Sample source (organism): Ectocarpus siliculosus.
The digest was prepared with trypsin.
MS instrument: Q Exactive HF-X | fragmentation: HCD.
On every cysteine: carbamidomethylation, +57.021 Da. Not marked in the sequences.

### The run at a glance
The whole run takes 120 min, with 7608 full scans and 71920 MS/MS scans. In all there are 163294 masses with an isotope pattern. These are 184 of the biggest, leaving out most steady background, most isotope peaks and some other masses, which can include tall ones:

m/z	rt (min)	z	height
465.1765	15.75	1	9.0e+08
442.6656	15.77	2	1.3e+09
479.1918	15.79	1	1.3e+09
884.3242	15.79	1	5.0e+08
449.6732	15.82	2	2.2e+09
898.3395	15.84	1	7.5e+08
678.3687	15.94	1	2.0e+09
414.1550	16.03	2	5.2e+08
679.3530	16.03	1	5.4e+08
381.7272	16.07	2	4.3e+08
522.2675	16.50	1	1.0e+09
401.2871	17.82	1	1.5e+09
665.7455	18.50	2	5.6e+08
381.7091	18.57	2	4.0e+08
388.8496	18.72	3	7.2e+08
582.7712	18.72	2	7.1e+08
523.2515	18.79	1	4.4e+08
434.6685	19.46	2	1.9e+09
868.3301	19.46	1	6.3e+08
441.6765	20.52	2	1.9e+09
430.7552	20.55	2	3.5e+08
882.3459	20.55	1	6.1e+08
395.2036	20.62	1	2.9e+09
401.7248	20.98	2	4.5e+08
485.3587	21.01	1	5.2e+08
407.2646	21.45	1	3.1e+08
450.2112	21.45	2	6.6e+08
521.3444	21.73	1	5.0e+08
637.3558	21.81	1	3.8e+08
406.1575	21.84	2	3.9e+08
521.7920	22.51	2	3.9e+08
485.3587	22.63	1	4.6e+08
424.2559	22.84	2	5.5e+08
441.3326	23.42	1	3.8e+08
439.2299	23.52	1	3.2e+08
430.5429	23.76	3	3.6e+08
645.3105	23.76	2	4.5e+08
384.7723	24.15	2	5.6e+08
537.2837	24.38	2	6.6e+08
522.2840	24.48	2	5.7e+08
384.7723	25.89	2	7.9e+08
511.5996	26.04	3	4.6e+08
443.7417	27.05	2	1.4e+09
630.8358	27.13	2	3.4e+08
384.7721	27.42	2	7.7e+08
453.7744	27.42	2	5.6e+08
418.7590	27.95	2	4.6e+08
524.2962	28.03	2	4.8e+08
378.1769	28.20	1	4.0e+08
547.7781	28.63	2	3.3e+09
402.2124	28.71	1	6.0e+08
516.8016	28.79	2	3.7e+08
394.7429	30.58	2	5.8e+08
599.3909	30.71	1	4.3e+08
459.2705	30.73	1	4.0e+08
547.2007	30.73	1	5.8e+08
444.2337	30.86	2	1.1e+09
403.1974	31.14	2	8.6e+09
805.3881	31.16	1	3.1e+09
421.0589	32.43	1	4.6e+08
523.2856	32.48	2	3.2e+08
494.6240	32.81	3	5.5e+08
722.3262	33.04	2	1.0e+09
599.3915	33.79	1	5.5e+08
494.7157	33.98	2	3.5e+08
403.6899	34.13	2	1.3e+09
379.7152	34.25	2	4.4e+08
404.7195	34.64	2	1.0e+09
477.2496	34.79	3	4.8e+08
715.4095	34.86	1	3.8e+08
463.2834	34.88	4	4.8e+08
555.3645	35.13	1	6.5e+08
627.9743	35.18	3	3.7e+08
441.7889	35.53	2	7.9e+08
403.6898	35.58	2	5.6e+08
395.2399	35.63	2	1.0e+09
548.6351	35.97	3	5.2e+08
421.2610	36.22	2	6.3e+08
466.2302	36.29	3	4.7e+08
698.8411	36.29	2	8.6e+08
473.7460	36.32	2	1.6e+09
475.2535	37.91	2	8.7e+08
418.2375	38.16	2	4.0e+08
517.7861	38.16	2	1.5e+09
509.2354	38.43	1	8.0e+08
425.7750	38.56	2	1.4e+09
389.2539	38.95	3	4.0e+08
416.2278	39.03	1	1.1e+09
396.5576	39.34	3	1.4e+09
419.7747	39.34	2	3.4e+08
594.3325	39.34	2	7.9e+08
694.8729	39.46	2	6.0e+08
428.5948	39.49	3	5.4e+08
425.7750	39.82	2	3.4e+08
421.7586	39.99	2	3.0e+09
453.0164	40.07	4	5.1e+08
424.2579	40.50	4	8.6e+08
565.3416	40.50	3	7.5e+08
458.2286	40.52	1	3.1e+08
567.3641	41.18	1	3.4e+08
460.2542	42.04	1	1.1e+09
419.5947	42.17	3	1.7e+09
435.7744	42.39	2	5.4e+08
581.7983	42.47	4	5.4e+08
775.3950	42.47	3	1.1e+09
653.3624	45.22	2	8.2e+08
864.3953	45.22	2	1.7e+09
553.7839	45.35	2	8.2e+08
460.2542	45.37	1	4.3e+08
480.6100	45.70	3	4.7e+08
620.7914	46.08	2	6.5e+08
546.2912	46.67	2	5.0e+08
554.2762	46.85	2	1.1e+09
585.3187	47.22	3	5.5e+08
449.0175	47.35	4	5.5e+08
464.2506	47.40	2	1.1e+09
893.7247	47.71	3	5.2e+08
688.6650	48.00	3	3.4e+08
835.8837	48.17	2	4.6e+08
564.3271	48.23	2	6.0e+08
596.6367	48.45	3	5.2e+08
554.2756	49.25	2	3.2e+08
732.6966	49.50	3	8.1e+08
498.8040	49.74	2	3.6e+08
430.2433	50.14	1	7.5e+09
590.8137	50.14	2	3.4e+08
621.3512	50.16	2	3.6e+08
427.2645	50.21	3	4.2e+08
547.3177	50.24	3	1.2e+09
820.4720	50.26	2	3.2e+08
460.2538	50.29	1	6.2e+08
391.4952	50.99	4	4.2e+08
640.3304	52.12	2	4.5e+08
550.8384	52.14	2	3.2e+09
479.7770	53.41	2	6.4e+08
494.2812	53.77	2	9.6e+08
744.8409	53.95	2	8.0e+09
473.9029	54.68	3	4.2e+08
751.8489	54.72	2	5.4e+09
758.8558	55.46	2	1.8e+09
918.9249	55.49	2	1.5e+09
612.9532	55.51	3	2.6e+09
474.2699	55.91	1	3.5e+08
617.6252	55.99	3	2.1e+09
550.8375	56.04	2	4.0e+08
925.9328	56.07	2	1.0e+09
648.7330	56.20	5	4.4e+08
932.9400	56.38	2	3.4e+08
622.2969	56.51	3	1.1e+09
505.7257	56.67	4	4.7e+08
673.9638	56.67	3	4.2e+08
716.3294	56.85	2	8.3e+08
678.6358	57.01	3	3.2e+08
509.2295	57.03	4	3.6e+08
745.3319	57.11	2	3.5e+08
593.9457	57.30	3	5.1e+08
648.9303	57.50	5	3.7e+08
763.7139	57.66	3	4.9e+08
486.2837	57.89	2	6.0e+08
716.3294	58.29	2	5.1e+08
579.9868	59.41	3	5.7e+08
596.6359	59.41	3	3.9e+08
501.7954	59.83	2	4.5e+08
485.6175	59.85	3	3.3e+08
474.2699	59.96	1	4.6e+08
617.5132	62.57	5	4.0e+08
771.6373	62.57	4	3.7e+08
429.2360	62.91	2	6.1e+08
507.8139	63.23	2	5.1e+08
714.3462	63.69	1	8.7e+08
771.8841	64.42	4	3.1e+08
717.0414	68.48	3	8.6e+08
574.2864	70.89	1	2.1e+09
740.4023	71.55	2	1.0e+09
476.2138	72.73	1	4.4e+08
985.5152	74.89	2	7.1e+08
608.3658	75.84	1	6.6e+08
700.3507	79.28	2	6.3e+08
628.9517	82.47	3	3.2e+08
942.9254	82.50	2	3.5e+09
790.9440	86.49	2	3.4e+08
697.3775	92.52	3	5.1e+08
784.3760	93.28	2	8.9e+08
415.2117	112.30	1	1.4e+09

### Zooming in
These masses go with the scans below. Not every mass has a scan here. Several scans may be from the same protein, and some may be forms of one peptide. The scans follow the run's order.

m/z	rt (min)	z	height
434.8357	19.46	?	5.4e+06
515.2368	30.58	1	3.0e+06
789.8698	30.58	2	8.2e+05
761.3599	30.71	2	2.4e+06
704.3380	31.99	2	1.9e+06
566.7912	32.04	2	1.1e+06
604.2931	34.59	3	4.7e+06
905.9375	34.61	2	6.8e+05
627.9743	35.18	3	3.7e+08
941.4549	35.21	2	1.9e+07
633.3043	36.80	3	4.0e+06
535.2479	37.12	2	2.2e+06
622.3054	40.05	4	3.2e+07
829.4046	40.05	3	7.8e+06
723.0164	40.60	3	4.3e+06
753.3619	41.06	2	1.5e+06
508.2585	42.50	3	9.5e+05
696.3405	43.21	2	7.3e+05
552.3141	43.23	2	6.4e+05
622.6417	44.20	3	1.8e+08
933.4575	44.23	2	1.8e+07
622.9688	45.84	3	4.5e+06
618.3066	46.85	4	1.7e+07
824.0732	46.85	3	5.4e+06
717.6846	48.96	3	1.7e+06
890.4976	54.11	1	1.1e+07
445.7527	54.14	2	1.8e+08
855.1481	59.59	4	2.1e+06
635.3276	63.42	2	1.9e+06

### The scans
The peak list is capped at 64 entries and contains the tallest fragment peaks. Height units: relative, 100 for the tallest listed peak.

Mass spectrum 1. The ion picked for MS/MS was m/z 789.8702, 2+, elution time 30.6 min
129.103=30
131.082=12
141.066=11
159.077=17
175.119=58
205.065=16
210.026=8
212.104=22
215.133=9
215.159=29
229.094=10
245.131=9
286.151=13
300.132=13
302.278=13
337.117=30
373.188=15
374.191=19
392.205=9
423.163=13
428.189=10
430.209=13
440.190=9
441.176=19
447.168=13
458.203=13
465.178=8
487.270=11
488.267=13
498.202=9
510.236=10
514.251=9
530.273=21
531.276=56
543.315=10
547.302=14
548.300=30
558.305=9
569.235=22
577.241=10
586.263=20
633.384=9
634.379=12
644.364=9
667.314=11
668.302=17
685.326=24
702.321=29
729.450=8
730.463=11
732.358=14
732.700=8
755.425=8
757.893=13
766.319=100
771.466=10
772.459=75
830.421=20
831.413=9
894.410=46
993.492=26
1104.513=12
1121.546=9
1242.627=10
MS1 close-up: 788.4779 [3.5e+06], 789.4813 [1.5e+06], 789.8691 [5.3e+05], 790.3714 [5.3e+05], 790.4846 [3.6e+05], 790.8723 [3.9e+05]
What each peak is:
m/z 337.12: y4
m/z 465.18: y5
m/z 766.32: y8
m/z 894.41: y9
m/z 993.49: y10
m/z 1121.55: y11
m/z 159.08: b2
m/z 458.20: b6
m/z 586.26: b7
m/z 685.33: b8
m/z 1242.63: b13
m/z 830.42: y9-CH4SO
m/z 1104.51: y11-NH3
m/z 702.32: y15-NH3 2+
m/z 141.07: b2-H2O
m/z 212.10: b3-H2O
m/z 440.19: b6-H2O
m/z 441.18: b6-NH3
m/z 569.24: b7-NH3
m/z 667.31: b8-H2O
m/z 668.30: b8-NH3
m/z 131.08: a2
m/z 430.21: a6
m/z 229.09: int(GGN)
m/z 300.13: int(GNQ)
Peptide call: ASAGGNQVKPGFQM[Oxidation]GGG
Confidence in the match: very likely, 90%
Protein: Manganese stabilising protein (PsbO, D8LG03)

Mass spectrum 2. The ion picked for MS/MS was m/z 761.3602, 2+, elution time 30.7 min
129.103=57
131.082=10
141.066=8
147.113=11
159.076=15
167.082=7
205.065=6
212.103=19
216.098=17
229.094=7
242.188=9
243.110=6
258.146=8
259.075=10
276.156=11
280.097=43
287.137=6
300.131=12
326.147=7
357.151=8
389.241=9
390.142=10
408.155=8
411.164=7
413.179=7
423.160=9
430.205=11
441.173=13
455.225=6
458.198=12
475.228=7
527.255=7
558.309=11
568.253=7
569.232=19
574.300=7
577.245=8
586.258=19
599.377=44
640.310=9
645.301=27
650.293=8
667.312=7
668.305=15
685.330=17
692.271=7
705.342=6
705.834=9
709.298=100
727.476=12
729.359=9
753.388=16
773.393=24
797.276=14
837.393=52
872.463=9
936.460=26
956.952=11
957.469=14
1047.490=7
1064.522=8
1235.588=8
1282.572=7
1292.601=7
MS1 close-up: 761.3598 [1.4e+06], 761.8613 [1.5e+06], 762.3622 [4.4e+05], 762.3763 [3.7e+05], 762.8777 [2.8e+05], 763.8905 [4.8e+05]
Compared with scan 1, the neutral mass is about 57.02 Da lighter. The peaks in common include scan 1's b2, b6, b7 and b8. Shifted by that mass: that scan's y4 to 280.10 (y3 here), y5 to 408.16 (y4 here), y8 to 709.30 (y7 here), y9 to 837.39 (y8 here), y10 to 936.46 (y9 here).
What each peak is:
m/z 280.10: y3
m/z 408.16: y4
m/z 709.30: y7
m/z 837.39: y8
m/z 936.46: y9
m/z 1064.52: y10
m/z 1235.59: y12
m/z 1292.60: y13
m/z 159.08: b2
m/z 287.14: b4
m/z 458.20: b6
m/z 586.26: b7
m/z 685.33: b8
m/z 216.10: y3-CH4SO
m/z 390.14: y4-H2O
m/z 645.30: y7-CH4SO
m/z 692.27: y7-NH3
m/z 773.39: y8-CH4SO
m/z 872.46: y9-CH4SO
m/z 1047.49: y10-NH3
m/z 141.07: b2-H2O
m/z 212.10: b3-H2O
m/z 326.15: b5-H2O
m/z 441.17: b6-NH3
m/z 568.25: b7-H2O
m/z 569.23: b7-NH3
m/z 667.31: b8-H2O
m/z 668.31: b8-NH3
m/z 131.08: a2
m/z 430.21: a6
m/z 729.36: prec-CH4SO 2+
m/z 205.07: int(M[Oxidation]G)
m/z 229.09: int(GGN)
m/z 243.11: int(NQ)
m/z 300.13: int(GNQ)
m/z 357.15: int(GGNQ)
m/z 577.25: int(PGFQM[Oxidation])
Peptide call: ASAGGNQVKPGFQM[Oxidation]GG
Confidence in the match: near certain, 99%
Protein: Manganese stabilising protein (PsbO, D8LG03)

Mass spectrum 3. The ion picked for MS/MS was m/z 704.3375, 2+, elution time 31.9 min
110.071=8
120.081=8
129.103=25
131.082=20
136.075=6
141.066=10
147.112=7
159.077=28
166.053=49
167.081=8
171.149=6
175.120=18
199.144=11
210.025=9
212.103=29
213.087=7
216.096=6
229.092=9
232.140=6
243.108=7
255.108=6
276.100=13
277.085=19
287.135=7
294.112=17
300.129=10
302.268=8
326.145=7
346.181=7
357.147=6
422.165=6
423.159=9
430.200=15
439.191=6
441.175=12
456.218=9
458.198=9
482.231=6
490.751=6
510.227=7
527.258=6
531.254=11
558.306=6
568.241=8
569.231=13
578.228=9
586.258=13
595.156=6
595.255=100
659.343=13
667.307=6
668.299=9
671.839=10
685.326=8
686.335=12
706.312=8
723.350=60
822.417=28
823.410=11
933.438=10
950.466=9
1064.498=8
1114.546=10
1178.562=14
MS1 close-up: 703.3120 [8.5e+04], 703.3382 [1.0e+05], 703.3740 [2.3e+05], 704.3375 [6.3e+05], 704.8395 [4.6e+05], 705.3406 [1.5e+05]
Against scan 2, this peptide measures about 114.05 Da lighter. Recurring here: scan 2's b2, b4, b6, b7 and b8. Moved by the same mass: scan 2's y3 to 166.05 (y1 here), y4 to 294.11 (y2 here), y7 to 595.26 (y5 here), y8 to 723.35 (y6 here), y9 to 822.42 (y7 here).
What each peak is:
m/z 166.05: y1
m/z 294.11: y2
m/z 595.26: y5
m/z 723.35: y6
m/z 822.42: y7
m/z 1178.56: y11
m/z 159.08: b2
m/z 287.14: b4
m/z 458.20: b6
m/z 586.26: b7
m/z 685.33: b8
m/z 276.10: y2-H2O
m/z 277.09: y2-NH3
m/z 531.25: y5-CH4SO
m/z 578.23: y5-NH3
m/z 141.07: b2-H2O
m/z 212.10: b3-H2O
m/z 326.15: b5-H2O
m/z 569.23: b7-NH3
m/z 668.30: b8-NH3
m/z 131.08: a2
m/z 216.10: int(SAG)
m/z 229.09: int(GGN)
m/z 243.11: int(NQ)
m/z 300.13: int(GNQ)
m/z 120.08: immonium F
Peptide call: ASAGGNQVKPGFQM[Oxidation]
Confidence in the match: near certain, 99%
Protein: Manganese stabilising protein (PsbO, D8LG03)

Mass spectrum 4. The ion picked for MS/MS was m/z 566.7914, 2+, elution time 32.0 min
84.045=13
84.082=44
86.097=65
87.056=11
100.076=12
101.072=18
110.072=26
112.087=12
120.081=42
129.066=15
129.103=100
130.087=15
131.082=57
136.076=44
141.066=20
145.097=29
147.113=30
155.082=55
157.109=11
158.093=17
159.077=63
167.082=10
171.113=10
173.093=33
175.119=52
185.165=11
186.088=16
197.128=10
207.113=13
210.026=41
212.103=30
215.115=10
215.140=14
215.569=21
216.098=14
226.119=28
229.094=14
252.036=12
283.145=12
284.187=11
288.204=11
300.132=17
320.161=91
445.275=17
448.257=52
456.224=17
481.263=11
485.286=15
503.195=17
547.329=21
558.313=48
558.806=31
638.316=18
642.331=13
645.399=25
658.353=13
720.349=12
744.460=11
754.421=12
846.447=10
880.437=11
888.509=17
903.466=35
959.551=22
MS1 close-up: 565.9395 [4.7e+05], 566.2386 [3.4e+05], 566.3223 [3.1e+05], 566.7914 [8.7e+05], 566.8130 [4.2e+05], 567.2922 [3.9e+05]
Compared with scan 3, the neutral mass is about 275.09 Da lighter. Recurring here: that scan's b2. Moved by the same mass: scan 3's y5 to 320.16 (y3 here), y6 to 448.26 (y4 here), y7 to 547.33 (y5 here), y11 to 903.47 (y9 here).
What each peak is:
m/z 320.16: y3
m/z 448.26: y4
m/z 547.33: y5
m/z 846.45: y8
m/z 903.47: y9
m/z 159.08: b2
m/z 658.35: y6-NH3
m/z 141.07: b2-H2O
m/z 212.10: b3-H2O
m/z 131.08: a2
m/z 186.09: int(AGG)
m/z 216.10: int(SAG)
m/z 229.09: int(GGN)
m/z 300.13: int(GNQ)
m/z 84.05: immonium Q-NH3
m/z 84.08: immonium K-NH3
m/z 87.06: immonium N
m/z 101.07: immonium Q
m/z 120.08: immonium F
Peptide call: ASAGGNQVKPGF
Confidence in the match: near certain, 99%
Protein: Manganese stabilising protein (PsbO, D8LG03)

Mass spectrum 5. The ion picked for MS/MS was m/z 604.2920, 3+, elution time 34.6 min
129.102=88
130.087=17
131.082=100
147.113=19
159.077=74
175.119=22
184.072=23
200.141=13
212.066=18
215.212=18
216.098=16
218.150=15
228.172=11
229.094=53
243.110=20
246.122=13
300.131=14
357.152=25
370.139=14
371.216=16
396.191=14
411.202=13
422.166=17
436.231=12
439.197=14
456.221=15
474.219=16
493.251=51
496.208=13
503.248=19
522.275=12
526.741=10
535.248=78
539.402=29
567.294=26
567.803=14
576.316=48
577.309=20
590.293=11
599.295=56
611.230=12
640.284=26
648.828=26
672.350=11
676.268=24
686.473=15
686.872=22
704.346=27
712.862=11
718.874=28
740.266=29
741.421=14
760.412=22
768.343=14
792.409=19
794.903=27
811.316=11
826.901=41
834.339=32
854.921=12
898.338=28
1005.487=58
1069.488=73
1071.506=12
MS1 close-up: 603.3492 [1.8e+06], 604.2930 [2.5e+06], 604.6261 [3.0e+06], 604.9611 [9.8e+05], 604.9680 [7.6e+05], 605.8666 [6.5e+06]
What each peak is:
m/z 175.12: y1
m/z 436.23: y4
m/z 493.25: y5
m/z 640.28: y6
m/z 768.34: y7
m/z 1069.49: y10
m/z 535.25: y10 2+
m/z 599.30: y11 2+
m/z 648.83: y12 2+
m/z 712.86: y13 2+
m/z 826.90: y16 2+
m/z 159.08: b2
m/z 216.10: b3
m/z 1005.49: y10-CH4SO
m/z 503.25: y10-CH4SO 2+
m/z 567.29: y11-CH4SO 2+
m/z 704.35: y13-NH3 2+
m/z 794.90: y16-CH4SO 2+
m/z 370.14: b5-NH3
m/z 131.08: a2
m/z 229.09: int(GGN)
m/z 300.13: int(GNQ)
m/z 357.15: int(GGNQ)
Peptide call: SAGGNQVKPGFQM[Oxidation]GGGFR
Confidence in the match: near certain, 99%
Protein: Manganese stabilising protein (PsbO, D8LG03)

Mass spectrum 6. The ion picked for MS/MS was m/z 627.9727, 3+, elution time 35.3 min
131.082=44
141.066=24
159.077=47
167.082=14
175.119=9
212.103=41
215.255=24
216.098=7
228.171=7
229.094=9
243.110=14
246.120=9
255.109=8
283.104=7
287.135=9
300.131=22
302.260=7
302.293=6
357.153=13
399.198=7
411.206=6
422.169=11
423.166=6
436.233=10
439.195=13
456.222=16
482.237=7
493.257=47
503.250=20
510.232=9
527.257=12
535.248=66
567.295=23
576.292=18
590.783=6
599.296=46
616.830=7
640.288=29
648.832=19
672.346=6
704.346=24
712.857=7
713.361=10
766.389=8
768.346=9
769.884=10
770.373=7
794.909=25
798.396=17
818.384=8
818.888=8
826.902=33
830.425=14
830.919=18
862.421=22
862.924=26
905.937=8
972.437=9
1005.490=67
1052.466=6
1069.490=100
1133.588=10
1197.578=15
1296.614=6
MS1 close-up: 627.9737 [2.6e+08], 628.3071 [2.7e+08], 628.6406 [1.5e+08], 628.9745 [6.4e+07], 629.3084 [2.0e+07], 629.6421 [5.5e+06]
Compared with scan 5, this peptide measures about 71.04 Da heavier. The peaks in common include that scan's y6, y7, y10, y10 2+, y11 2+, y12 2+, y13 2+ and y16 2+. Shifted by that mass: scan 5's b3 to 287.14 (b4 here).
What each peak is:
m/z 175.12: y1
m/z 436.23: y4
m/z 493.26: y5
m/z 640.29: y6
m/z 768.35: y7
m/z 972.44: y9
m/z 1069.49: y10
m/z 535.25: y10 2+
m/z 1197.58: y11
m/z 599.30: y11 2+
m/z 648.83: y12 2+
m/z 712.86: y13 2+
m/z 769.88: y14 2+
m/z 798.40: y15 2+
m/z 826.90: y16 2+
m/z 862.42: y17 2+
m/z 905.94: y18 2+
m/z 159.08: b2
m/z 287.14: b4
m/z 576.29: y6-CH4SO
m/z 1005.49: y10-CH4SO
m/z 1052.47: y10-NH3
m/z 503.25: y10-CH4SO 2+
m/z 1133.59: y11-CH4SO
m/z 567.30: y11-CH4SO 2+
m/z 590.78: y11-NH3 2+
m/z 616.83: y12-CH4SO 2+
m/z 704.35: y13-NH3 2+
m/z 766.39: y15-CH4SO 2+
m/z 794.91: y16-CH4SO 2+
m/z 818.38: y16-NH3 2+
m/z 830.43: y17-CH4SO 2+
m/z 141.07: b2-H2O
m/z 212.10: b3-H2O
m/z 131.08: a2
m/z 216.10: int(SAG)
m/z 228.17: int(VK)
m/z 229.09: int(GGN)
m/z 243.11: int(NQ)
m/z 300.13: int(GNQ)
m/z 357.15: int(GGNQ)
m/z 399.20: int(GNQV)
m/z 713.36: y13 2+ iso1
m/z 818.89: y16-NH3 2+ iso1
m/z 862.92: y17 2+ iso1
Peptide call: ASAGGNQVKPGFQM[Oxidation]GGGFR
Confidence in the match: near certain, 99%
Protein: Manganese stabilising protein (PsbO, D8LG03)

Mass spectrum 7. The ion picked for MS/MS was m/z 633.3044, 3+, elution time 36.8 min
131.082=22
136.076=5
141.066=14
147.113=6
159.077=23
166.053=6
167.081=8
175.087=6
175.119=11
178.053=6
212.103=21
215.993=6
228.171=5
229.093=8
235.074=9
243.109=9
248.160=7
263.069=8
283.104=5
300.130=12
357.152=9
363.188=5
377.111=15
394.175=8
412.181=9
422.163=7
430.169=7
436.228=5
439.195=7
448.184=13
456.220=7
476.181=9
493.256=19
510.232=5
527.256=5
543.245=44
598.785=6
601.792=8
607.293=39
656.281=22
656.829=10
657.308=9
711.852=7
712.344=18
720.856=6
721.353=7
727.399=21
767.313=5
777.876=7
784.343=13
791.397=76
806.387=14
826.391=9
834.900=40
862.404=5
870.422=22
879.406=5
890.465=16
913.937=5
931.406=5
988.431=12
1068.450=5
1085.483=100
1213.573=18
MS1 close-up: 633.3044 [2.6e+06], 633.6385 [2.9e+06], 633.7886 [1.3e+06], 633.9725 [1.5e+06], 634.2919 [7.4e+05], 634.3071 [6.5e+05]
Relative to scan 6, the neutral mass is about 16.00 Da heavier. The peaks in common include scan 6's b2, y1, y4 and y5. Shifted by that mass, divided by the ion's charge: scan 6's y6 to 656.28, y7 to 784.34, y9 to 988.43, y10 to 1085.48, y10 2+ to 543.25.
What each peak is:
m/z 175.12: y1
m/z 436.23: y4
m/z 493.26: y5
m/z 656.28: y6
m/z 784.34: y7
m/z 931.41: y8
m/z 988.43: y9
m/z 1085.48: y10
m/z 543.25: y10 2+
m/z 1213.57: y11
m/z 607.29: y11 2+
m/z 656.83: y12 2+
m/z 720.86: y13 2+
m/z 777.88: y14 2+
m/z 806.39: y15 2+
m/z 834.90: y16 2+
m/z 870.42: y17 2+
m/z 913.94: y18 2+
m/z 159.08: b2
m/z 862.40: b18 2+
m/z 767.31: y7-NH3
m/z 1068.45: y10-NH3
m/z 598.79: y11-NH3 2+
m/z 712.34: y13-NH3 2+
m/z 826.39: y16-NH3 2+
m/z 141.07: b2-H2O
m/z 212.10: b3-H2O
m/z 131.08: a2
m/z 228.17: int(VK)
m/z 229.09: int(GGN)
m/z 243.11: int(NQ)
m/z 300.13: int(GNQ)
m/z 357.15: int(GGNQ)
m/z 721.35: y13 2+ iso1
Peptide call: ASAGGNQVKPGFQM[Dioxidation]GGGFR
Confidence in the match: very likely, 90%
Protein: Manganese stabilising protein (PsbO, D8LG03)

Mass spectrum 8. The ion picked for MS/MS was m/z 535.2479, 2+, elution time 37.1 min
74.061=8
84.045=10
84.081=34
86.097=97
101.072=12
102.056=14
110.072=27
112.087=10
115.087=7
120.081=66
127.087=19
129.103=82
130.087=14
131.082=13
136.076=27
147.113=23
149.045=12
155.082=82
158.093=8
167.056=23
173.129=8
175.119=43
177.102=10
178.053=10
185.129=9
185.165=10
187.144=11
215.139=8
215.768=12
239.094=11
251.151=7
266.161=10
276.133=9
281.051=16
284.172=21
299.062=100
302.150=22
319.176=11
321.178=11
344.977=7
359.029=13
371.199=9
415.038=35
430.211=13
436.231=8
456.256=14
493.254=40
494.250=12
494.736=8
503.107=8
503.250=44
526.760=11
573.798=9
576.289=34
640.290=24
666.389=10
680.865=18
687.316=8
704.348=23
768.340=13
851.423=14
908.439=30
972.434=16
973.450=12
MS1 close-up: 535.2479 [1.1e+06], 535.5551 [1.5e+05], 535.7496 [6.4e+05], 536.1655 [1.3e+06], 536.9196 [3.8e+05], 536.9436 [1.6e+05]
Against scan 5, this peptide measures about 741.37 Da lighter. Recurring here: scan 5's y1, y4, y5, y6 and y7.
What each peak is:
m/z 175.12: y1
m/z 436.23: y4
m/z 493.25: y5
m/z 640.29: y6
m/z 768.34: y7
m/z 972.43: y9
m/z 155.08: b2
m/z 302.15: b3
m/z 430.21: b4
m/z 158.09: y1-NH3
m/z 576.29: y6-CH4SO
m/z 704.35: y7-CH4SO
m/z 851.42: y8-CH4SO
m/z 908.44: y9-CH4SO
m/z 127.09: a2
m/z 503.25: prec-CH4SO 2+
m/z 84.05: immonium Q-NH3
m/z 101.07: immonium Q
m/z 112.09: immonium R-NH3
m/z 120.08: immonium F
Peptide call: PGFQM[Oxidation]GGGFR
Confidence in the match: near certain, 99%
Protein: Manganese stabilising protein (PsbO, D8LG03)

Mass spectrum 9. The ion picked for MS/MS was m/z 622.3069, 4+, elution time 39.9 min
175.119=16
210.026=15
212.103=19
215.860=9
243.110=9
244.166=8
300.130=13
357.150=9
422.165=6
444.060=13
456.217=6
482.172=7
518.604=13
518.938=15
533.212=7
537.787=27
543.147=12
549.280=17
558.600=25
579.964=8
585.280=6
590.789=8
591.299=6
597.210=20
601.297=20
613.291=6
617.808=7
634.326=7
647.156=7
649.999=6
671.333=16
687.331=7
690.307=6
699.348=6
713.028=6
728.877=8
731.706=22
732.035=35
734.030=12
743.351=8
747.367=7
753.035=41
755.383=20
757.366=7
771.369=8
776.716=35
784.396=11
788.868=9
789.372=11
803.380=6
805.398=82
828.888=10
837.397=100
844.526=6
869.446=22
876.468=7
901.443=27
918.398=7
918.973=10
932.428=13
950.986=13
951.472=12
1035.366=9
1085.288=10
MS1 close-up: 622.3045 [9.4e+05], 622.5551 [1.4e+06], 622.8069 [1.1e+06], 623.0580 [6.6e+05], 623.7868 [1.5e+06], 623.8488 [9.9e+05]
Against scan 6, the neutral mass is about 604.30 Da heavier. Recurring here: scan 6's y1. Shifted by that mass, divided by the ion's charge: that scan's y10 2+ to 837.40 (y15 2+ here), y11 2+ to 901.44 (y16 2+ here), y12 2+ to 950.99 (y17 2+ here).
What each peak is:
m/z 175.12: y1
m/z 549.28: y10 2+
m/z 788.87: y14 2+
m/z 837.40: y15 2+
m/z 558.60: y15 3+
m/z 901.44: y16 2+
m/z 601.30: y16 3+
m/z 950.99: y17 2+
m/z 634.33: y17 3+
m/z 734.03: y20 3+
m/z 753.04: y21 3+
m/z 776.72: y22 3+
m/z 771.37: b23 3+
m/z 805.40: y15-CH4SO 2+
m/z 828.89: y15-NH3 2+
m/z 869.45: y16-CH4SO 2+
m/z 918.97: y17-CH4SO 2+
m/z 212.10: b3-H2O
m/z 743.35: b16-H2O 2+
m/z 617.81: prec-H2O 4+
m/z 300.13: int(GNQ)
m/z 357.15: int(GGNQ)
m/z 789.37: y14 2+ iso1
Peptide call: ASAGGNQVKPGFQM[Oxidation]GGGFRTPSYR
Confidence in the match: very likely, 90%
Protein: Manganese stabilising protein (PsbO, D8LG03)

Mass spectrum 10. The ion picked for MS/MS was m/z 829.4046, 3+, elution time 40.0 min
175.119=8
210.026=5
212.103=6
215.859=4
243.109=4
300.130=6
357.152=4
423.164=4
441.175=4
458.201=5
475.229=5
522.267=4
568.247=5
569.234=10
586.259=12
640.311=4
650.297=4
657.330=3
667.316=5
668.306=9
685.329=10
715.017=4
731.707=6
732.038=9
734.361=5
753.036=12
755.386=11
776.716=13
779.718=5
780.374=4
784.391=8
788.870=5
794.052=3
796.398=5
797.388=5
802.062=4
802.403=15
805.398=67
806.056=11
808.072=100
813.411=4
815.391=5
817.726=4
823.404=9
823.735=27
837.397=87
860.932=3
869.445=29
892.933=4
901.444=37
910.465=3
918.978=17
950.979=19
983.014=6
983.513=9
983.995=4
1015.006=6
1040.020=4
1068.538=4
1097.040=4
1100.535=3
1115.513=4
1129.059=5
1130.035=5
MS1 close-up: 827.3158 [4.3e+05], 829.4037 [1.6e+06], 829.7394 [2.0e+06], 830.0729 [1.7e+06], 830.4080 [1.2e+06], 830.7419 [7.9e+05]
Same neutral mass as scan 9, at another charge and at about the same time. The peaks in common include scan 9's y1, y14 2+, y15 2+, y16 2+, y17 2+, y21 3+ and y22 3+.
What each peak is:
m/z 175.12: y1
m/z 522.27: y4
m/z 983.51: y8
m/z 788.87: y14 2+
m/z 837.40: y15 2+
m/z 901.44: y16 2+
m/z 950.98: y17 2+
m/z 1015.01: y18 2+
m/z 1100.54: y20 2+
m/z 1129.06: y21 2+
m/z 753.04: y21 3+
m/z 776.72: y22 3+
m/z 458.20: b6
m/z 586.26: b7
m/z 685.33: b8
m/z 813.41: b9
m/z 910.47: b10
m/z 805.40: y15-CH4SO 2+
m/z 869.45: y16-CH4SO 2+
m/z 892.93: y16-NH3 2+
m/z 918.98: y17-CH4SO 2+
m/z 983.01: y18-CH4SO 2+
m/z 1068.54: y20-CH4SO 2+
m/z 212.10: b3-H2O
m/z 441.18: b6-NH3
m/z 568.25: b7-H2O
m/z 569.23: b7-NH3
m/z 667.32: b8-H2O
m/z 668.31: b8-NH3
m/z 796.40: b9-NH3
m/z 657.33: a8
m/z 808.07: prec-CH4SO 3+
m/z 823.40: prec-H2O 3+
m/z 823.74: prec-NH3 3+
m/z 243.11: int(NQ)
m/z 300.13: int(GNQ)
m/z 357.15: int(GGNQ)
Peptide call: ASAGGNQVKPGFQM[Oxidation]GGGFRTPSYR
Confidence in the match: very likely, 90%
Protein: Manganese stabilising protein (PsbO, D8LG03)

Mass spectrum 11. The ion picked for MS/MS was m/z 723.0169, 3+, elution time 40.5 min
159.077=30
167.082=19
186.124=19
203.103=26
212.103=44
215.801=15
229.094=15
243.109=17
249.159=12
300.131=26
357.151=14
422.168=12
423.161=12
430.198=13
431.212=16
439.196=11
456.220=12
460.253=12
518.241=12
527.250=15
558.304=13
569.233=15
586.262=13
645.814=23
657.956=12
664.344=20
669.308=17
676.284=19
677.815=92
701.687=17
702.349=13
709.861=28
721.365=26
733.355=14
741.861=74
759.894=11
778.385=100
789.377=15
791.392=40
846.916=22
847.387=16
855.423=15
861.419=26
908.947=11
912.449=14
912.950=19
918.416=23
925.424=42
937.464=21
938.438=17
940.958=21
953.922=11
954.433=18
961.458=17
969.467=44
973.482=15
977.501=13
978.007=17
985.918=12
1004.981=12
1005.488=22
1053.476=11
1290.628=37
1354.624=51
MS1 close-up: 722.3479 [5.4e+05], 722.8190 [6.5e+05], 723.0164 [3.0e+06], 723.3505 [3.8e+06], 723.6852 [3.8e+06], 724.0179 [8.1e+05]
Relative to scan 6, this peptide measures about 285.13 Da heavier. The peaks in common include scan 6's b2. Moved by the same mass: that scan's y1 to 460.25 (y4 here), y4 to 721.37 (y7 here), y5 to 778.39 (y8 here), y6 to 925.42 (y9 here), y7 to 1053.48 (y10 here).
What each peak is:
m/z 203.10: y2
m/z 460.25: y4
m/z 664.34: y6
m/z 721.37: y7
m/z 778.39: y8
m/z 925.42: y9
m/z 1053.48: y10
m/z 527.25: y10 2+
m/z 1354.62: y13
m/z 677.82: y13 2+
m/z 741.86: y14 2+
m/z 791.39: y15 2+
m/z 855.42: y16 2+
m/z 912.45: y17 2+
m/z 940.96: y18 2+
m/z 969.47: y19 2+
m/z 1004.98: y20 2+
m/z 159.08: b2
m/z 586.26: b7
m/z 861.42: y9-CH4SO
m/z 518.24: y10-H2O 2+
m/z 1290.63: y13-CH4SO
m/z 645.81: y13-CH4SO 2+
m/z 669.31: y13-NH3 2+
m/z 709.86: y14-CH4SO 2+
m/z 733.36: y14-NH3 2+
m/z 846.92: y16-NH3 2+
m/z 937.46: y19-CH4SO 2+
m/z 212.10: b3-H2O
m/z 569.23: b7-NH3
m/z 701.69: prec-CH4SO 3+
m/z 229.09: int(GGN)
m/z 243.11: int(NQ)
m/z 300.13: int(GNQ)
m/z 357.15: int(GGNQ)
m/z 912.95: y17 2+ iso1
m/z 1005.49: y20 2+ iso1
Peptide call: ASAGGNQVKPGFQM[Oxidation]GGGFRTPS
Confidence in the match: near certain, 99%
Protein: Manganese stabilising protein (PsbO, D8LG03)

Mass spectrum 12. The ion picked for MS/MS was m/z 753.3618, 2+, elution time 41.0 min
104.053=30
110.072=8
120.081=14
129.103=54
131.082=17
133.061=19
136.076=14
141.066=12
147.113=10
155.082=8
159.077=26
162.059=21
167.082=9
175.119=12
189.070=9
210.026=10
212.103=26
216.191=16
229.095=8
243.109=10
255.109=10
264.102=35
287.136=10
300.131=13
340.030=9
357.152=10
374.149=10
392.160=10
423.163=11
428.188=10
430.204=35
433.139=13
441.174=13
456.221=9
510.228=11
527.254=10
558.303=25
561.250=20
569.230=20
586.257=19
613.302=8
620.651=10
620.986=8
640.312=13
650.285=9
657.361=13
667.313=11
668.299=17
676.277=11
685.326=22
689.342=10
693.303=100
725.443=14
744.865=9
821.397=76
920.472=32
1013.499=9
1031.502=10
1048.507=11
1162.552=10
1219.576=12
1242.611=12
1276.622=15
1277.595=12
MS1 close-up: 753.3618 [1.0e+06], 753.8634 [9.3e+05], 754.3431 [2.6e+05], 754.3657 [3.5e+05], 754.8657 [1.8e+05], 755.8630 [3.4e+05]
Relative to scan 2, the neutral mass is about 16.00 Da lighter. Shared peaks include that scan's b2, b4, b7 and b8. Shifted by that mass: that scan's y3 to 264.10, y4 to 392.16, y7 to 693.30, y8 to 821.40, y9 to 920.47.
What each peak is:
m/z 133.06: y2
m/z 264.10: y3
m/z 392.16: y4
m/z 693.30: y7
m/z 821.40: y8
m/z 920.47: y9
m/z 1162.55: y11
m/z 1219.58: y12
m/z 1276.62: y13
m/z 159.08: b2
m/z 287.14: b4
m/z 586.26: b7
m/z 685.33: b8
m/z 1242.61: b13
m/z 374.15: y4-H2O
m/z 676.28: y7-NH3
m/z 1031.50: y10-NH3
m/z 141.07: b2-H2O
m/z 212.10: b3-H2O
m/z 441.17: b6-NH3
m/z 569.23: b7-NH3
m/z 667.31: b8-H2O
m/z 668.30: b8-NH3
m/z 613.30: b13-NH3 2+
m/z 131.08: a2
m/z 155.08: int(PG)
m/z 189.07: int(MG)
m/z 229.10: int(GGN)
m/z 243.11: int(NQ)
m/z 300.13: int(GNQ)
m/z 357.15: int(GGNQ)
m/z 561.25: int(PGFQM)
m/z 104.05: immonium M
m/z 120.08: immonium F
Peptide call: ASAGGNQVKPGFQMGG
Confidence in the match: near certain, 99%
Protein: Manganese stabilising protein (PsbO, D8LG03)

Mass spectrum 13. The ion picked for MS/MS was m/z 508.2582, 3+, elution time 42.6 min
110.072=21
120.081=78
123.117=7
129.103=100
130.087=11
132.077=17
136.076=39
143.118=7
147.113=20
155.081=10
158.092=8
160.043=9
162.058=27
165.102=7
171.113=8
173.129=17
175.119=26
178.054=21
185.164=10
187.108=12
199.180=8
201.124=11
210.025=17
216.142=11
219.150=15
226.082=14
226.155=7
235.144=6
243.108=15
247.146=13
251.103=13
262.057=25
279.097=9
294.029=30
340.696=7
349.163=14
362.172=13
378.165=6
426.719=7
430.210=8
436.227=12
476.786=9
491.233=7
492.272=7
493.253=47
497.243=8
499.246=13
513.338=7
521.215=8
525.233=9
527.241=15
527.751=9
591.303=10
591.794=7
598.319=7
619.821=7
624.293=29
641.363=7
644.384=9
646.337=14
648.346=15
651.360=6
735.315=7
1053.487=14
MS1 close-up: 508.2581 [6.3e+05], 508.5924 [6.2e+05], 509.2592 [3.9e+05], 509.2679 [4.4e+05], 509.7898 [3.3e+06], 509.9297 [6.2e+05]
Against scan 5, this peptide measures about 288.10 Da lighter. The peaks in common include that scan's y1, y4 and y5.
What each peak is:
m/z 175.12: y1
m/z 436.23: y4
m/z 493.25: y5
m/z 624.29: y6
m/z 1053.49: y10
m/z 527.24: y10 2+
m/z 591.30: y11 2+
m/z 243.11: b2
m/z 158.09: y1-NH3
m/z 735.32: y7-NH3
m/z 226.08: b2-NH3
m/z 430.21: int(PGFQ)
m/z 120.08: immonium F
Peptide call: NQVKPGFQMGGGFR
Confidence in the match: near certain, 99%
Protein: Manganese stabilising protein (PsbO, D8LG03)

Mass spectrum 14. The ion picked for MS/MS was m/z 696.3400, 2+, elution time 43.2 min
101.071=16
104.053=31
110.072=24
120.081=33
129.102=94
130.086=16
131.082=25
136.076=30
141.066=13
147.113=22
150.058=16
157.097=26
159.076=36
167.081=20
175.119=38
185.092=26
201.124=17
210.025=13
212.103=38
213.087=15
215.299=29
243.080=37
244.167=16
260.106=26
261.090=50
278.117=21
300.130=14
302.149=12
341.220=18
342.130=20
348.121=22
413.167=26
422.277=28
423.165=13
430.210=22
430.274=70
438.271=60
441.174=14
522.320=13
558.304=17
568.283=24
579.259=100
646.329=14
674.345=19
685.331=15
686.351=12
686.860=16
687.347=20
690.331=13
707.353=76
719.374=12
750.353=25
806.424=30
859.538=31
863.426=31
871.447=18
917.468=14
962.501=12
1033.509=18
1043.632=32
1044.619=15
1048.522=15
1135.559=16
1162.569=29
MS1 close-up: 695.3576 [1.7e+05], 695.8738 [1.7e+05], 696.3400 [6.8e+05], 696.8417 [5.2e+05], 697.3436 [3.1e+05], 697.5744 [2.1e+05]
Against scan 3, this peptide measures about 15.99 Da lighter. The peaks in common include that scan's b2 and b8. Shifted by that mass: that scan's y1 to 150.06, y2 to 278.12, y5 to 579.26, y6 to 707.35, y7 to 806.42.
What each peak is:
m/z 150.06: y1
m/z 278.12: y2
m/z 579.26: y5
m/z 707.35: y6
m/z 806.42: y7
m/z 1048.52: y9
m/z 1162.57: y11
m/z 159.08: b2
m/z 685.33: b8
m/z 260.11: y2-H2O
m/z 261.09: y2-NH3
m/z 690.33: y6-NH3
m/z 141.07: b2-H2O
m/z 212.10: b3-H2O
m/z 441.17: b6-NH3
m/z 131.08: a2
m/z 300.13: int(GNQ)
m/z 302.15: int(PGF)
m/z 430.21: int(PGFQ)
m/z 101.07: immonium Q
m/z 104.05: immonium M
m/z 120.08: immonium F
Peptide call: ASAGGNQVKPGFQM
Confidence in the match: near certain, 99%
Protein: Manganese stabilising protein (PsbO, D8LG03)

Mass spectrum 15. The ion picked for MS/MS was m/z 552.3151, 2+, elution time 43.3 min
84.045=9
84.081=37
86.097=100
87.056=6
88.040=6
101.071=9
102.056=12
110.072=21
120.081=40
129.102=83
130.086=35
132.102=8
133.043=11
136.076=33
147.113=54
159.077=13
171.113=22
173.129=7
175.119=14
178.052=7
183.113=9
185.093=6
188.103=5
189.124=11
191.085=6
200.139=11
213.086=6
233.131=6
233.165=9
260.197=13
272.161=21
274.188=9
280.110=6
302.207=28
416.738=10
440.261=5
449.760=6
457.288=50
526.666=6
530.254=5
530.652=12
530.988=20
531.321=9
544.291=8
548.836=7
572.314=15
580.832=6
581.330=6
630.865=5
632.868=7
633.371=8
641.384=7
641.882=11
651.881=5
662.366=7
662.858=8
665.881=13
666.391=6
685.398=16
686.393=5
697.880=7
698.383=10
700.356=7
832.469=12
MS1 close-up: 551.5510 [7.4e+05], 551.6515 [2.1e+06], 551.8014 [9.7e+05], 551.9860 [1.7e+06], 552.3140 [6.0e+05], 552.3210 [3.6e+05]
What each peak is:
m/z 175.12: y1
m/z 457.29: y4
m/z 572.31: y5
m/z 685.40: y6
m/z 832.47: y7
m/z 416.74: y7 2+
m/z 159.08: b2
m/z 272.16: b3
m/z 440.26: y4-NH3
m/z 84.08: immonium K-NH3
m/z 86.10: immonium L/I
m/z 88.04: immonium D
m/z 120.08: immonium F
Peptide call: TGLFLDPKGR
Confidence in the match: near certain, 99%
Protein: Manganese stabilising protein (PsbO, D8LG03)

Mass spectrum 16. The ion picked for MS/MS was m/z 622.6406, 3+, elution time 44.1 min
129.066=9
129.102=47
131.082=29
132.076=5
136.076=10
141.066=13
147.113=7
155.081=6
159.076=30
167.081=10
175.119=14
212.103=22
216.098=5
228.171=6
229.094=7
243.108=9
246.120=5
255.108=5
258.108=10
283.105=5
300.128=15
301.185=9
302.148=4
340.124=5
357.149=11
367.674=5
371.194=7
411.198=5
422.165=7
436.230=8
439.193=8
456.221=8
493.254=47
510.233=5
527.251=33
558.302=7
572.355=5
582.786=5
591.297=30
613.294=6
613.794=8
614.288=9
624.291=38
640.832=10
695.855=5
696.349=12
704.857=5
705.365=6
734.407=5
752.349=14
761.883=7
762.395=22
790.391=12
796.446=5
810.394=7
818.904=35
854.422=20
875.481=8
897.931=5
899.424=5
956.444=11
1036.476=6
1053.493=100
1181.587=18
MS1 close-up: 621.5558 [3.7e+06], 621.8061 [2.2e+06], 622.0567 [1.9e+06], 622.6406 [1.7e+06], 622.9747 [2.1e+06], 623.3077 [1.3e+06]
Against scan 6, this peptide measures about 16.00 Da lighter. Recurring here: scan 6's b2, y1, y4 and y5. Shifted by that mass, divided by the ion's charge: scan 6's y6 to 624.29, y7 to 752.35, y9 to 956.44, y10 to 1053.49, y10 2+ to 527.25.
What each peak is:
m/z 175.12: y1
m/z 436.23: y4
m/z 493.25: y5
m/z 624.29: y6
m/z 752.35: y7
m/z 899.42: y8
m/z 956.44: y9
m/z 1053.49: y10
m/z 527.25: y10 2+
m/z 1181.59: y11
m/z 591.30: y11 2+
m/z 640.83: y12 2+
m/z 704.86: y13 2+
m/z 761.88: y14 2+
m/z 790.39: y15 2+
m/z 818.90: y16 2+
m/z 854.42: y17 2+
m/z 897.93: y18 2+
m/z 159.08: b2
m/z 1036.48: y10-NH3
m/z 582.79: y11-NH3 2+
m/z 696.35: y13-NH3 2+
m/z 810.39: y16-NH3 2+
m/z 141.07: b2-H2O
m/z 212.10: b3-H2O
m/z 131.08: a2
m/z 129.07: int(AG)
m/z 155.08: int(PG)
m/z 216.10: int(SAG)
m/z 228.17: int(VK)
m/z 229.09: int(GGN)
m/z 243.11: int(NQ)
m/z 300.13: int(GNQ)
m/z 302.15: int(PGF)
m/z 357.15: int(GGNQ)
m/z 705.37: y13 2+ iso1
Peptide call: ASAGGNQVKPGFQMGGGFR
Confidence in the match: near certain, 99%
Protein: Manganese stabilising protein (PsbO, D8LG03)

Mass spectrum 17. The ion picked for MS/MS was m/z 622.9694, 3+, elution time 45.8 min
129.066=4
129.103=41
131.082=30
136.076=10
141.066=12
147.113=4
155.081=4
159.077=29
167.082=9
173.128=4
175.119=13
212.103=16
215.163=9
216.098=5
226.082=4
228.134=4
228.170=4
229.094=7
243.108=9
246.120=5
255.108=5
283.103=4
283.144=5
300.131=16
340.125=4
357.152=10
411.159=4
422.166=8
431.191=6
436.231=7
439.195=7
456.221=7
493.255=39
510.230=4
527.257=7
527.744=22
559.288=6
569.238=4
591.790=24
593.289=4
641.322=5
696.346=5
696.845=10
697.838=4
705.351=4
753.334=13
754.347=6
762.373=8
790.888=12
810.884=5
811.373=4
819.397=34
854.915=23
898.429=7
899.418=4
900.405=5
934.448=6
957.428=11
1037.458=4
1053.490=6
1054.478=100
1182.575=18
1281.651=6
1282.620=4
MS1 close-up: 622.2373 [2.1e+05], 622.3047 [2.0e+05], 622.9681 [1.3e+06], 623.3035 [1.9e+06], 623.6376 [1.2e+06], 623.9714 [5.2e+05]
Against scan 16, the neutral mass is about 0.99 Da heavier. The peaks in common include scan 16's b2, y1, y4 and y5. Moved by the same mass, divided by the ion's charge: scan 16's y7 to 753.33, y8 to 900.41, y9 to 957.43, y10 to 1054.48, y10 2+ to 527.74.
What each peak is:
m/z 175.12: y1
m/z 436.23: y4
m/z 493.26: y5
m/z 753.33: y7
m/z 900.41: y8
m/z 957.43: y9
m/z 1054.48: y10
m/z 527.74: y10 2+
m/z 1182.58: y11
m/z 591.79: y11 2+
m/z 1281.65: y12
m/z 641.32: y12 2+
m/z 705.35: y13 2+
m/z 762.37: y14 2+
m/z 790.89: y15 2+
m/z 819.40: y16 2+
m/z 854.92: y17 2+
m/z 898.43: y18 2+
m/z 159.08: b2
m/z 1037.46: y10-NH3
m/z 696.85: y13-NH3 2+
m/z 810.88: y16-NH3 2+
m/z 141.07: b2-H2O
m/z 212.10: b3-H2O
m/z 569.24: b7-NH3
m/z 131.08: a2
m/z 129.07: int(AG)
m/z 155.08: int(PG)
m/z 216.10: int(SAG)
m/z 228.13: int(QV)
m/z 228.17: int(VK)
m/z 229.09: int(GGN)
m/z 243.11: int(NQ)
m/z 300.13: int(GNQ)
m/z 357.15: int(GGNQ)
m/z 431.19: int(PGFQ[Deamidated])
Peptide call: ASAGGNQVKPGFQ[Deamidated]MGGGFR
Confidence in the match: near certain, 98%
Protein: Manganese stabilising protein (PsbO, D8LG03)

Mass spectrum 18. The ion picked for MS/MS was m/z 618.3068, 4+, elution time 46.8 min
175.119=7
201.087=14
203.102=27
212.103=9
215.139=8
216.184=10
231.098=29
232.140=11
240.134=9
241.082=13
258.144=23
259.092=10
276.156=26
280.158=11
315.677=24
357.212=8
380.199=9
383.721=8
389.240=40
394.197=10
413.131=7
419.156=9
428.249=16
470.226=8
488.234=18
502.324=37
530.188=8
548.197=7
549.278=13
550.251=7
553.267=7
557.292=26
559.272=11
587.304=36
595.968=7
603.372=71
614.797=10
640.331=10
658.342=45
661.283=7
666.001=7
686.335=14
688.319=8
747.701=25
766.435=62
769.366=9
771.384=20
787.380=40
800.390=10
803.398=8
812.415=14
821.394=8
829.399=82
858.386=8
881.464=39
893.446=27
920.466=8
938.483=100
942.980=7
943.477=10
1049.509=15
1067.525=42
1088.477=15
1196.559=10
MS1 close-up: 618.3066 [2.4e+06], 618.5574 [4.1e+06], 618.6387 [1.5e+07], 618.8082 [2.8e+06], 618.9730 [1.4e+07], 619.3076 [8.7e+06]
Relative to scan 10, the neutral mass is about 15.99 Da lighter. Recurring here: that scan's y1. Shifted by that mass, divided by the ion's charge: scan 10's y15 2+ to 829.40, y16 2+ to 893.45, y17 2+ to 942.98, y21 3+ to 747.70, y22 3+ to 771.38.
What each peak is:
m/z 175.12: y1
m/z 549.28: y10 2+
m/z 614.80: y11 2+
m/z 829.40: y15 2+
m/z 553.27: y15 3+
m/z 893.45: y16 2+
m/z 595.97: y16 3+
m/z 942.98: y17 2+
m/z 747.70: y21 3+
m/z 771.38: y22 3+
m/z 800.39: y23 3+
m/z 212.10: b3-H2O
m/z 943.48: y17 2+ iso1
Peptide call: ASAGGNQVKPGFQMGGGFRTPSYR
Confidence in the match: very likely, 90%
Protein: Manganese stabilising protein (PsbO, D8LG03)
Further peaks fit a co-eluting peptide: TEKEVAEEGDYTLLEK (3+), giving b2 231.10, y2 276.16, y3 389.24, b4 488.23, y4 502.32, b5 587.30, y5 603.37, b6 658.34, y6 766.44, b7 787.38, y7 881.46, y8 938.48, y9 1067.53, b10 1088.48

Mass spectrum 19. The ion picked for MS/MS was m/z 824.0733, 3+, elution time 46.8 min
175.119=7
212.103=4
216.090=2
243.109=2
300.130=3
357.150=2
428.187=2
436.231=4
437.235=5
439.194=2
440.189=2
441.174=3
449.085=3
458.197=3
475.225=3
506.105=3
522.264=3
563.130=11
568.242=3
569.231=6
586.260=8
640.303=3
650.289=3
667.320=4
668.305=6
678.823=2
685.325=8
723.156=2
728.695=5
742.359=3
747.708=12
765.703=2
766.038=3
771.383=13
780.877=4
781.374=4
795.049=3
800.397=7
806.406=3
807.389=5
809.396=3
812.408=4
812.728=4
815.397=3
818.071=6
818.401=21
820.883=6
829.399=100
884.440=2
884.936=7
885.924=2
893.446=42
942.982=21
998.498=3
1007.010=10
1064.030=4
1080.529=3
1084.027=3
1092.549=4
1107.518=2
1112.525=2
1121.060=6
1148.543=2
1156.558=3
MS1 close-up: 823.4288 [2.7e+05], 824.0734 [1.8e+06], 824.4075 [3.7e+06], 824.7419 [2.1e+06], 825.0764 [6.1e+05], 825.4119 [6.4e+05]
The same neutral mass as scan 18, at another charge and at about the same time. Recurring here: scan 18's y1, y15 2+, y16 2+, y17 2+, y21 3+, y22 3+ and y23 3+.
What each peak is:
m/z 175.12: y1
m/z 522.26: y4
m/z 678.82: y12 2+
m/z 780.88: y14 2+
m/z 829.40: y15 2+
m/z 893.45: y16 2+
m/z 942.98: y17 2+
m/z 1007.01: y18 2+
m/z 1064.03: y19 2+
m/z 1092.55: y20 2+
m/z 1121.06: y21 2+
m/z 747.71: y21 3+
m/z 1156.56: y22 2+
m/z 771.38: y22 3+
m/z 800.40: y23 3+
m/z 458.20: b6
m/z 586.26: b7
m/z 685.33: b8
m/z 1148.54: b23 2+
m/z 1080.53: y10-NH3
m/z 820.88: y15-NH3 2+
m/z 884.44: y16-H2O 2+
m/z 884.94: y16-NH3 2+
m/z 998.50: y18-NH3 2+
m/z 1084.03: y20-NH3 2+
m/z 1112.53: y21-NH3 2+
m/z 212.10: b3-H2O
m/z 440.19: b6-H2O
m/z 441.17: b6-NH3
m/z 568.24: b7-H2O
m/z 569.23: b7-NH3
m/z 667.32: b8-H2O
m/z 668.31: b8-NH3
m/z 818.07: prec-H2O 3+
m/z 818.40: prec-NH3 3+
m/z 243.11: int(NQ)
m/z 300.13: int(GNQ)
m/z 357.15: int(GGNQ)
m/z 781.37: y14 2+ iso1
Peptide call: ASAGGNQVKPGFQMGGGFRTPSYR
Confidence in the match: near certain, 99%
Protein: Manganese stabilising protein (PsbO, D8LG03)

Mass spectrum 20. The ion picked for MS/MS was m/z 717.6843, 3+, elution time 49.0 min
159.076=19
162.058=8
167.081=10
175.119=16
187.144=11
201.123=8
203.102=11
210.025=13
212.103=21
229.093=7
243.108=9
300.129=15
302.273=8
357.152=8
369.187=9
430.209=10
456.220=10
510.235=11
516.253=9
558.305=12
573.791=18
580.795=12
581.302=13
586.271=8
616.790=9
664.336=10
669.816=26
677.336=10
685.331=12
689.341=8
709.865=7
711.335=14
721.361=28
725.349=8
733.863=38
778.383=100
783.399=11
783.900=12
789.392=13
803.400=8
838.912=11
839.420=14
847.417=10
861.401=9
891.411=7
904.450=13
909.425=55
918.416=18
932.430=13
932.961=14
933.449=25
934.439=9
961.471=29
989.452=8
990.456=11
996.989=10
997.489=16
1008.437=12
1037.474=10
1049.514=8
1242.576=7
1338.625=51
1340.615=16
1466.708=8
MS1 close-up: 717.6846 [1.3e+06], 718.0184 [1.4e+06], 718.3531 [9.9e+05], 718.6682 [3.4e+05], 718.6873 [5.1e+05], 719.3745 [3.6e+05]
Compared with scan 11, the neutral mass is about 16.00 Da lighter. Recurring here: scan 11's b2, y2, y6, y7 and y8. Moved by the same mass, divided by the ion's charge: scan 11's y9 to 909.43, y10 to 1037.47, y13 to 1338.63, y13 2+ to 669.82, y14 2+ to 733.86.
What each peak is:
m/z 203.10: y2
m/z 664.34: y6
m/z 721.36: y7
m/z 778.38: y8
m/z 909.43: y9
m/z 1037.47: y10
m/z 1338.63: y13
m/z 669.82: y13 2+
m/z 1466.71: y14
m/z 733.86: y14 2+
m/z 783.40: y15 2+
m/z 847.42: y16 2+
m/z 904.45: y17 2+
m/z 932.96: y18 2+
m/z 961.47: y19 2+
m/z 996.99: y20 2+
m/z 159.08: b2
m/z 685.33: b8
m/z 891.41: y9-H2O
m/z 510.24: y10-H2O 2+
m/z 725.35: y14-NH3 2+
m/z 838.91: y16-NH3 2+
m/z 212.10: b3-H2O
m/z 229.09: int(GGN)
m/z 243.11: int(NQ)
m/z 300.13: int(GNQ)
m/z 357.15: int(GGNQ)
m/z 430.21: int(PGFQ)
m/z 783.90: y15 2+ iso1
m/z 839.42: y16-NH3 2+ iso1
m/z 997.49: y20 2+ iso1
Peptide call: ASAGGNQVKPGFQMGGGFRTPS
Confidence in the match: near certain, 99%
Protein: Manganese stabilising protein (PsbO, D8LG03)

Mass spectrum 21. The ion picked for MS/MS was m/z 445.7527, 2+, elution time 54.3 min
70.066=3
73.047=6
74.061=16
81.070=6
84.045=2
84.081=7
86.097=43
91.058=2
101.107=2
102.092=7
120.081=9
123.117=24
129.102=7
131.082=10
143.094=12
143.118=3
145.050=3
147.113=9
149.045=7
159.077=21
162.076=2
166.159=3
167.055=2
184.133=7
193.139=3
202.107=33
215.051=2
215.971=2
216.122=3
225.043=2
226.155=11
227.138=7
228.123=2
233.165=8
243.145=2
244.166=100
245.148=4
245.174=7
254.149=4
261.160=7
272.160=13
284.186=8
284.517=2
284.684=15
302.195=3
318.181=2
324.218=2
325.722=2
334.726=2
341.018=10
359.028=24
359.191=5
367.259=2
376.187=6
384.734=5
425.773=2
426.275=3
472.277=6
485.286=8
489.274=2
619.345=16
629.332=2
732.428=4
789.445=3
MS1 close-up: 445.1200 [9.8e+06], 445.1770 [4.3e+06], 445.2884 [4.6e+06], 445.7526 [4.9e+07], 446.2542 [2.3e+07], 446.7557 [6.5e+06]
Compared with scan 15, this peptide measures about 213.12 Da lighter. The peaks in common include scan 15's b2 and b3. Moved by the same mass: scan 15's y4 to 244.17 (y2 here), y5 to 359.19 (y3 here), y6 to 472.28 (y4 here), y7 to 619.35 (y5 here).
What each peak is:
m/z 147.11: y1
m/z 244.17: y2
m/z 359.19: y3
m/z 472.28: y4
m/z 619.35: y5
m/z 732.43: y6
m/z 789.45: y7
m/z 159.08: b2
m/z 272.16: b3
m/z 129.10: y1-H2O
m/z 226.16: y2-H2O
m/z 227.14: y2-NH3
m/z 254.15: b3-H2O
m/z 629.33: b6-H2O
m/z 74.06: a1
m/z 131.08: a2
m/z 233.17: int(LF-CO)
m/z 261.16: int(LF)
m/z 318.18: int(GLF)
m/z 376.19: int(FLD)
m/z 489.27: int(LFLD)
m/z 70.07: immonium P
m/z 84.08: immonium K-NH3
m/z 86.10: immonium L/I
m/z 101.11: immonium K
m/z 120.08: immonium F
Peptide call: TGLFLDPK
Confidence in the match: near certain, 99%
Protein: Manganese stabilising protein (PsbO, D8LG03)

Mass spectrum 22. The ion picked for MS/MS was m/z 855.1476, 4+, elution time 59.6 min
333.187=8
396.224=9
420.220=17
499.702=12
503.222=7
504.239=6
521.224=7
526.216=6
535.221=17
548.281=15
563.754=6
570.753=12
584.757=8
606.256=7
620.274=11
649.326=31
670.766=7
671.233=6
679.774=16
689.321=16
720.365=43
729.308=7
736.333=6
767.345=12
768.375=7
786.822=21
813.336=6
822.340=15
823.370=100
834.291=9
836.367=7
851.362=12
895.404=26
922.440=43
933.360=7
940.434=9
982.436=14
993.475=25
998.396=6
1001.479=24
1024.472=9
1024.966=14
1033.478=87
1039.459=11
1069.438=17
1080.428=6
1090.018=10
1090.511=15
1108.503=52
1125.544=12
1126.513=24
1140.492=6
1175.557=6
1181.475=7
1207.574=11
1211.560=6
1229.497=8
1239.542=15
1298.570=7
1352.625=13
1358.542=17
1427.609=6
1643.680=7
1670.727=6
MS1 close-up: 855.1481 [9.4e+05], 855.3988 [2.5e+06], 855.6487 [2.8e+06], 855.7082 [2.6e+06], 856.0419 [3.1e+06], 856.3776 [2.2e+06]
What each peak is:
m/z 504.24: y4
m/z 1126.51: y9
m/z 1298.57: y11
m/z 1427.61: y12
m/z 1670.73: y15
m/z 1033.48: y19 2+
m/z 689.32: y19 3+
m/z 1090.02: y20 2+
m/z 1125.54: y21 2+
m/z 736.33: b8
m/z 851.36: b9
m/z 998.40: b10
m/z 499.70: b10 2+
m/z 1069.44: b11
m/z 535.22: b11 2+
m/z 584.76: b12 2+
m/z 1239.54: b13
m/z 620.27: b13 2+
m/z 1352.63: b14
m/z 1108.50: y9-H2O
m/z 1001.48: y19-CH4SO 2+
m/z 1024.47: y19-H2O 2+
m/z 1024.97: y19-NH3 2+
m/z 526.22: b11-H2O 2+
m/z 823.37: a9
m/z 396.22: int(PGLQ)
m/z 1090.51: y20 2+ iso1
Peptide call: GRGGSTGYDM[Oxidation]AVALPGLQSGVEGDAEM[Oxidation]FKENNK
Confidence in the match: very likely, 90%
Protein: Manganese stabilising protein (PsbO, D8LG03)

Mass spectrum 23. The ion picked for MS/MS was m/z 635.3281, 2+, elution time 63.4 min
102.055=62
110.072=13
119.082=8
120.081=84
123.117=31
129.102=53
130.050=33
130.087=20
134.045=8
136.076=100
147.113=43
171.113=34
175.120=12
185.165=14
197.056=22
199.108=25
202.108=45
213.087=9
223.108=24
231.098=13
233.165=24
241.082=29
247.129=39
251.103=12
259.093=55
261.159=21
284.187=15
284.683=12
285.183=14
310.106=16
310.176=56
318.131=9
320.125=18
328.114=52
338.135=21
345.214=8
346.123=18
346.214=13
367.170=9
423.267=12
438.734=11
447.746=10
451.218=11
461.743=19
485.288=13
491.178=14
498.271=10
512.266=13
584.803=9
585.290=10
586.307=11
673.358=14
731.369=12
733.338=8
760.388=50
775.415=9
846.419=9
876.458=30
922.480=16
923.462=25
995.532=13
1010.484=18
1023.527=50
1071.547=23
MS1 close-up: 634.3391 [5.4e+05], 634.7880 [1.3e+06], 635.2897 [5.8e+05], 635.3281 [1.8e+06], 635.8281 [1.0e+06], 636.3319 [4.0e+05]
What each peak is:
m/z 134.05: y1
m/z 247.13: y2
m/z 1071.55: y9
m/z 584.80: y10 2+
m/z 199.11: b2
m/z 876.46: b8
m/z 438.73: b8 2+
m/z 1023.53: b9
m/z 512.27: b9 2+
m/z 171.11: a2
m/z 995.53: a9
m/z 120.08: immonium F
m/z 136.08: immonium Y
Peptide call: TPSYRTGLFLD
Confidence in the match: near certain, 98%
Protein: Manganese stabilising protein (PsbO, D8LG03)

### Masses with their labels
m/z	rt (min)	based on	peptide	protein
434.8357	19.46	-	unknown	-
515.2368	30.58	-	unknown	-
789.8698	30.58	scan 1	ASAGGNQVKPGFQM[Oxidation]GGG	PsbO
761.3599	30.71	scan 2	ASAGGNQVKPGFQM[Oxidation]GG	PsbO
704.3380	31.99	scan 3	ASAGGNQVKPGFQM[Oxidation]	PsbO
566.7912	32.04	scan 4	ASAGGNQVKPGF	PsbO
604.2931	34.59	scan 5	SAGGNQVKPGFQM[Oxidation]GGGFR	PsbO
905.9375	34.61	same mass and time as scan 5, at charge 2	SAGGNQVKPGFQM[Oxidation]GGGFR	PsbO
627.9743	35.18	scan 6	ASAGGNQVKPGFQM[Oxidation]GGGFR	PsbO
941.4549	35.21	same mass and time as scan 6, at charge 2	ASAGGNQVKPGFQM[Oxidation]GGGFR	PsbO
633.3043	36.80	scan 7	ASAGGNQVKPGFQM[Dioxidation]GGGFR	PsbO
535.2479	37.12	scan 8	PGFQM[Oxidation]GGGFR	PsbO
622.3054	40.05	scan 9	ASAGGNQVKPGFQM[Oxidation]GGGFRTPSYR	PsbO
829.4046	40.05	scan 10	ASAGGNQVKPGFQM[Oxidation]GGGFRTPSYR	PsbO
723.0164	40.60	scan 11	ASAGGNQVKPGFQM[Oxidation]GGGFRTPS	PsbO
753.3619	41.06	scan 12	ASAGGNQVKPGFQMGG	PsbO
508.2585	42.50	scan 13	NQVKPGFQMGGGFR	PsbO
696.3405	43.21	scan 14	ASAGGNQVKPGFQM	PsbO
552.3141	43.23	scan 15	TGLFLDPKGR	PsbO
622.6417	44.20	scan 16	ASAGGNQVKPGFQMGGGFR	PsbO
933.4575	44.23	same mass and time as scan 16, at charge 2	ASAGGNQVKPGFQMGGGFR	PsbO
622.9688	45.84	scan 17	ASAGGNQVKPGFQ[Deamidated]MGGGFR	PsbO
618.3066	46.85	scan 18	ASAGGNQVKPGFQMGGGFRTPSYR	PsbO
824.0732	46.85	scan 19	ASAGGNQVKPGFQMGGGFRTPSYR	PsbO
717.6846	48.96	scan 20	ASAGGNQVKPGFQMGGGFRTPS	PsbO
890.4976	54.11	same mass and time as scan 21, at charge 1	TGLFLDPK	PsbO
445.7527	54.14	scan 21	TGLFLDPK	PsbO
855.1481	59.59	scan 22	GRGGSTGYDM[Oxidation]AVALPGLQSGVEGDAEM[Oxidation]FKENNK	PsbO
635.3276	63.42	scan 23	TPSYRTGLFLD	PsbO

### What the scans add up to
- Scans 1, 2, 3, 4, 5, 6, 7, 8, 9, 10, 11, 12, 13, 14, 15, 16, 17, 18, 19, 20, 21, 22 and 23: 14 peptides of Manganese stabilising protein (PsbO, D8LG03). These scans cover residues 205-269 of its 325 residues.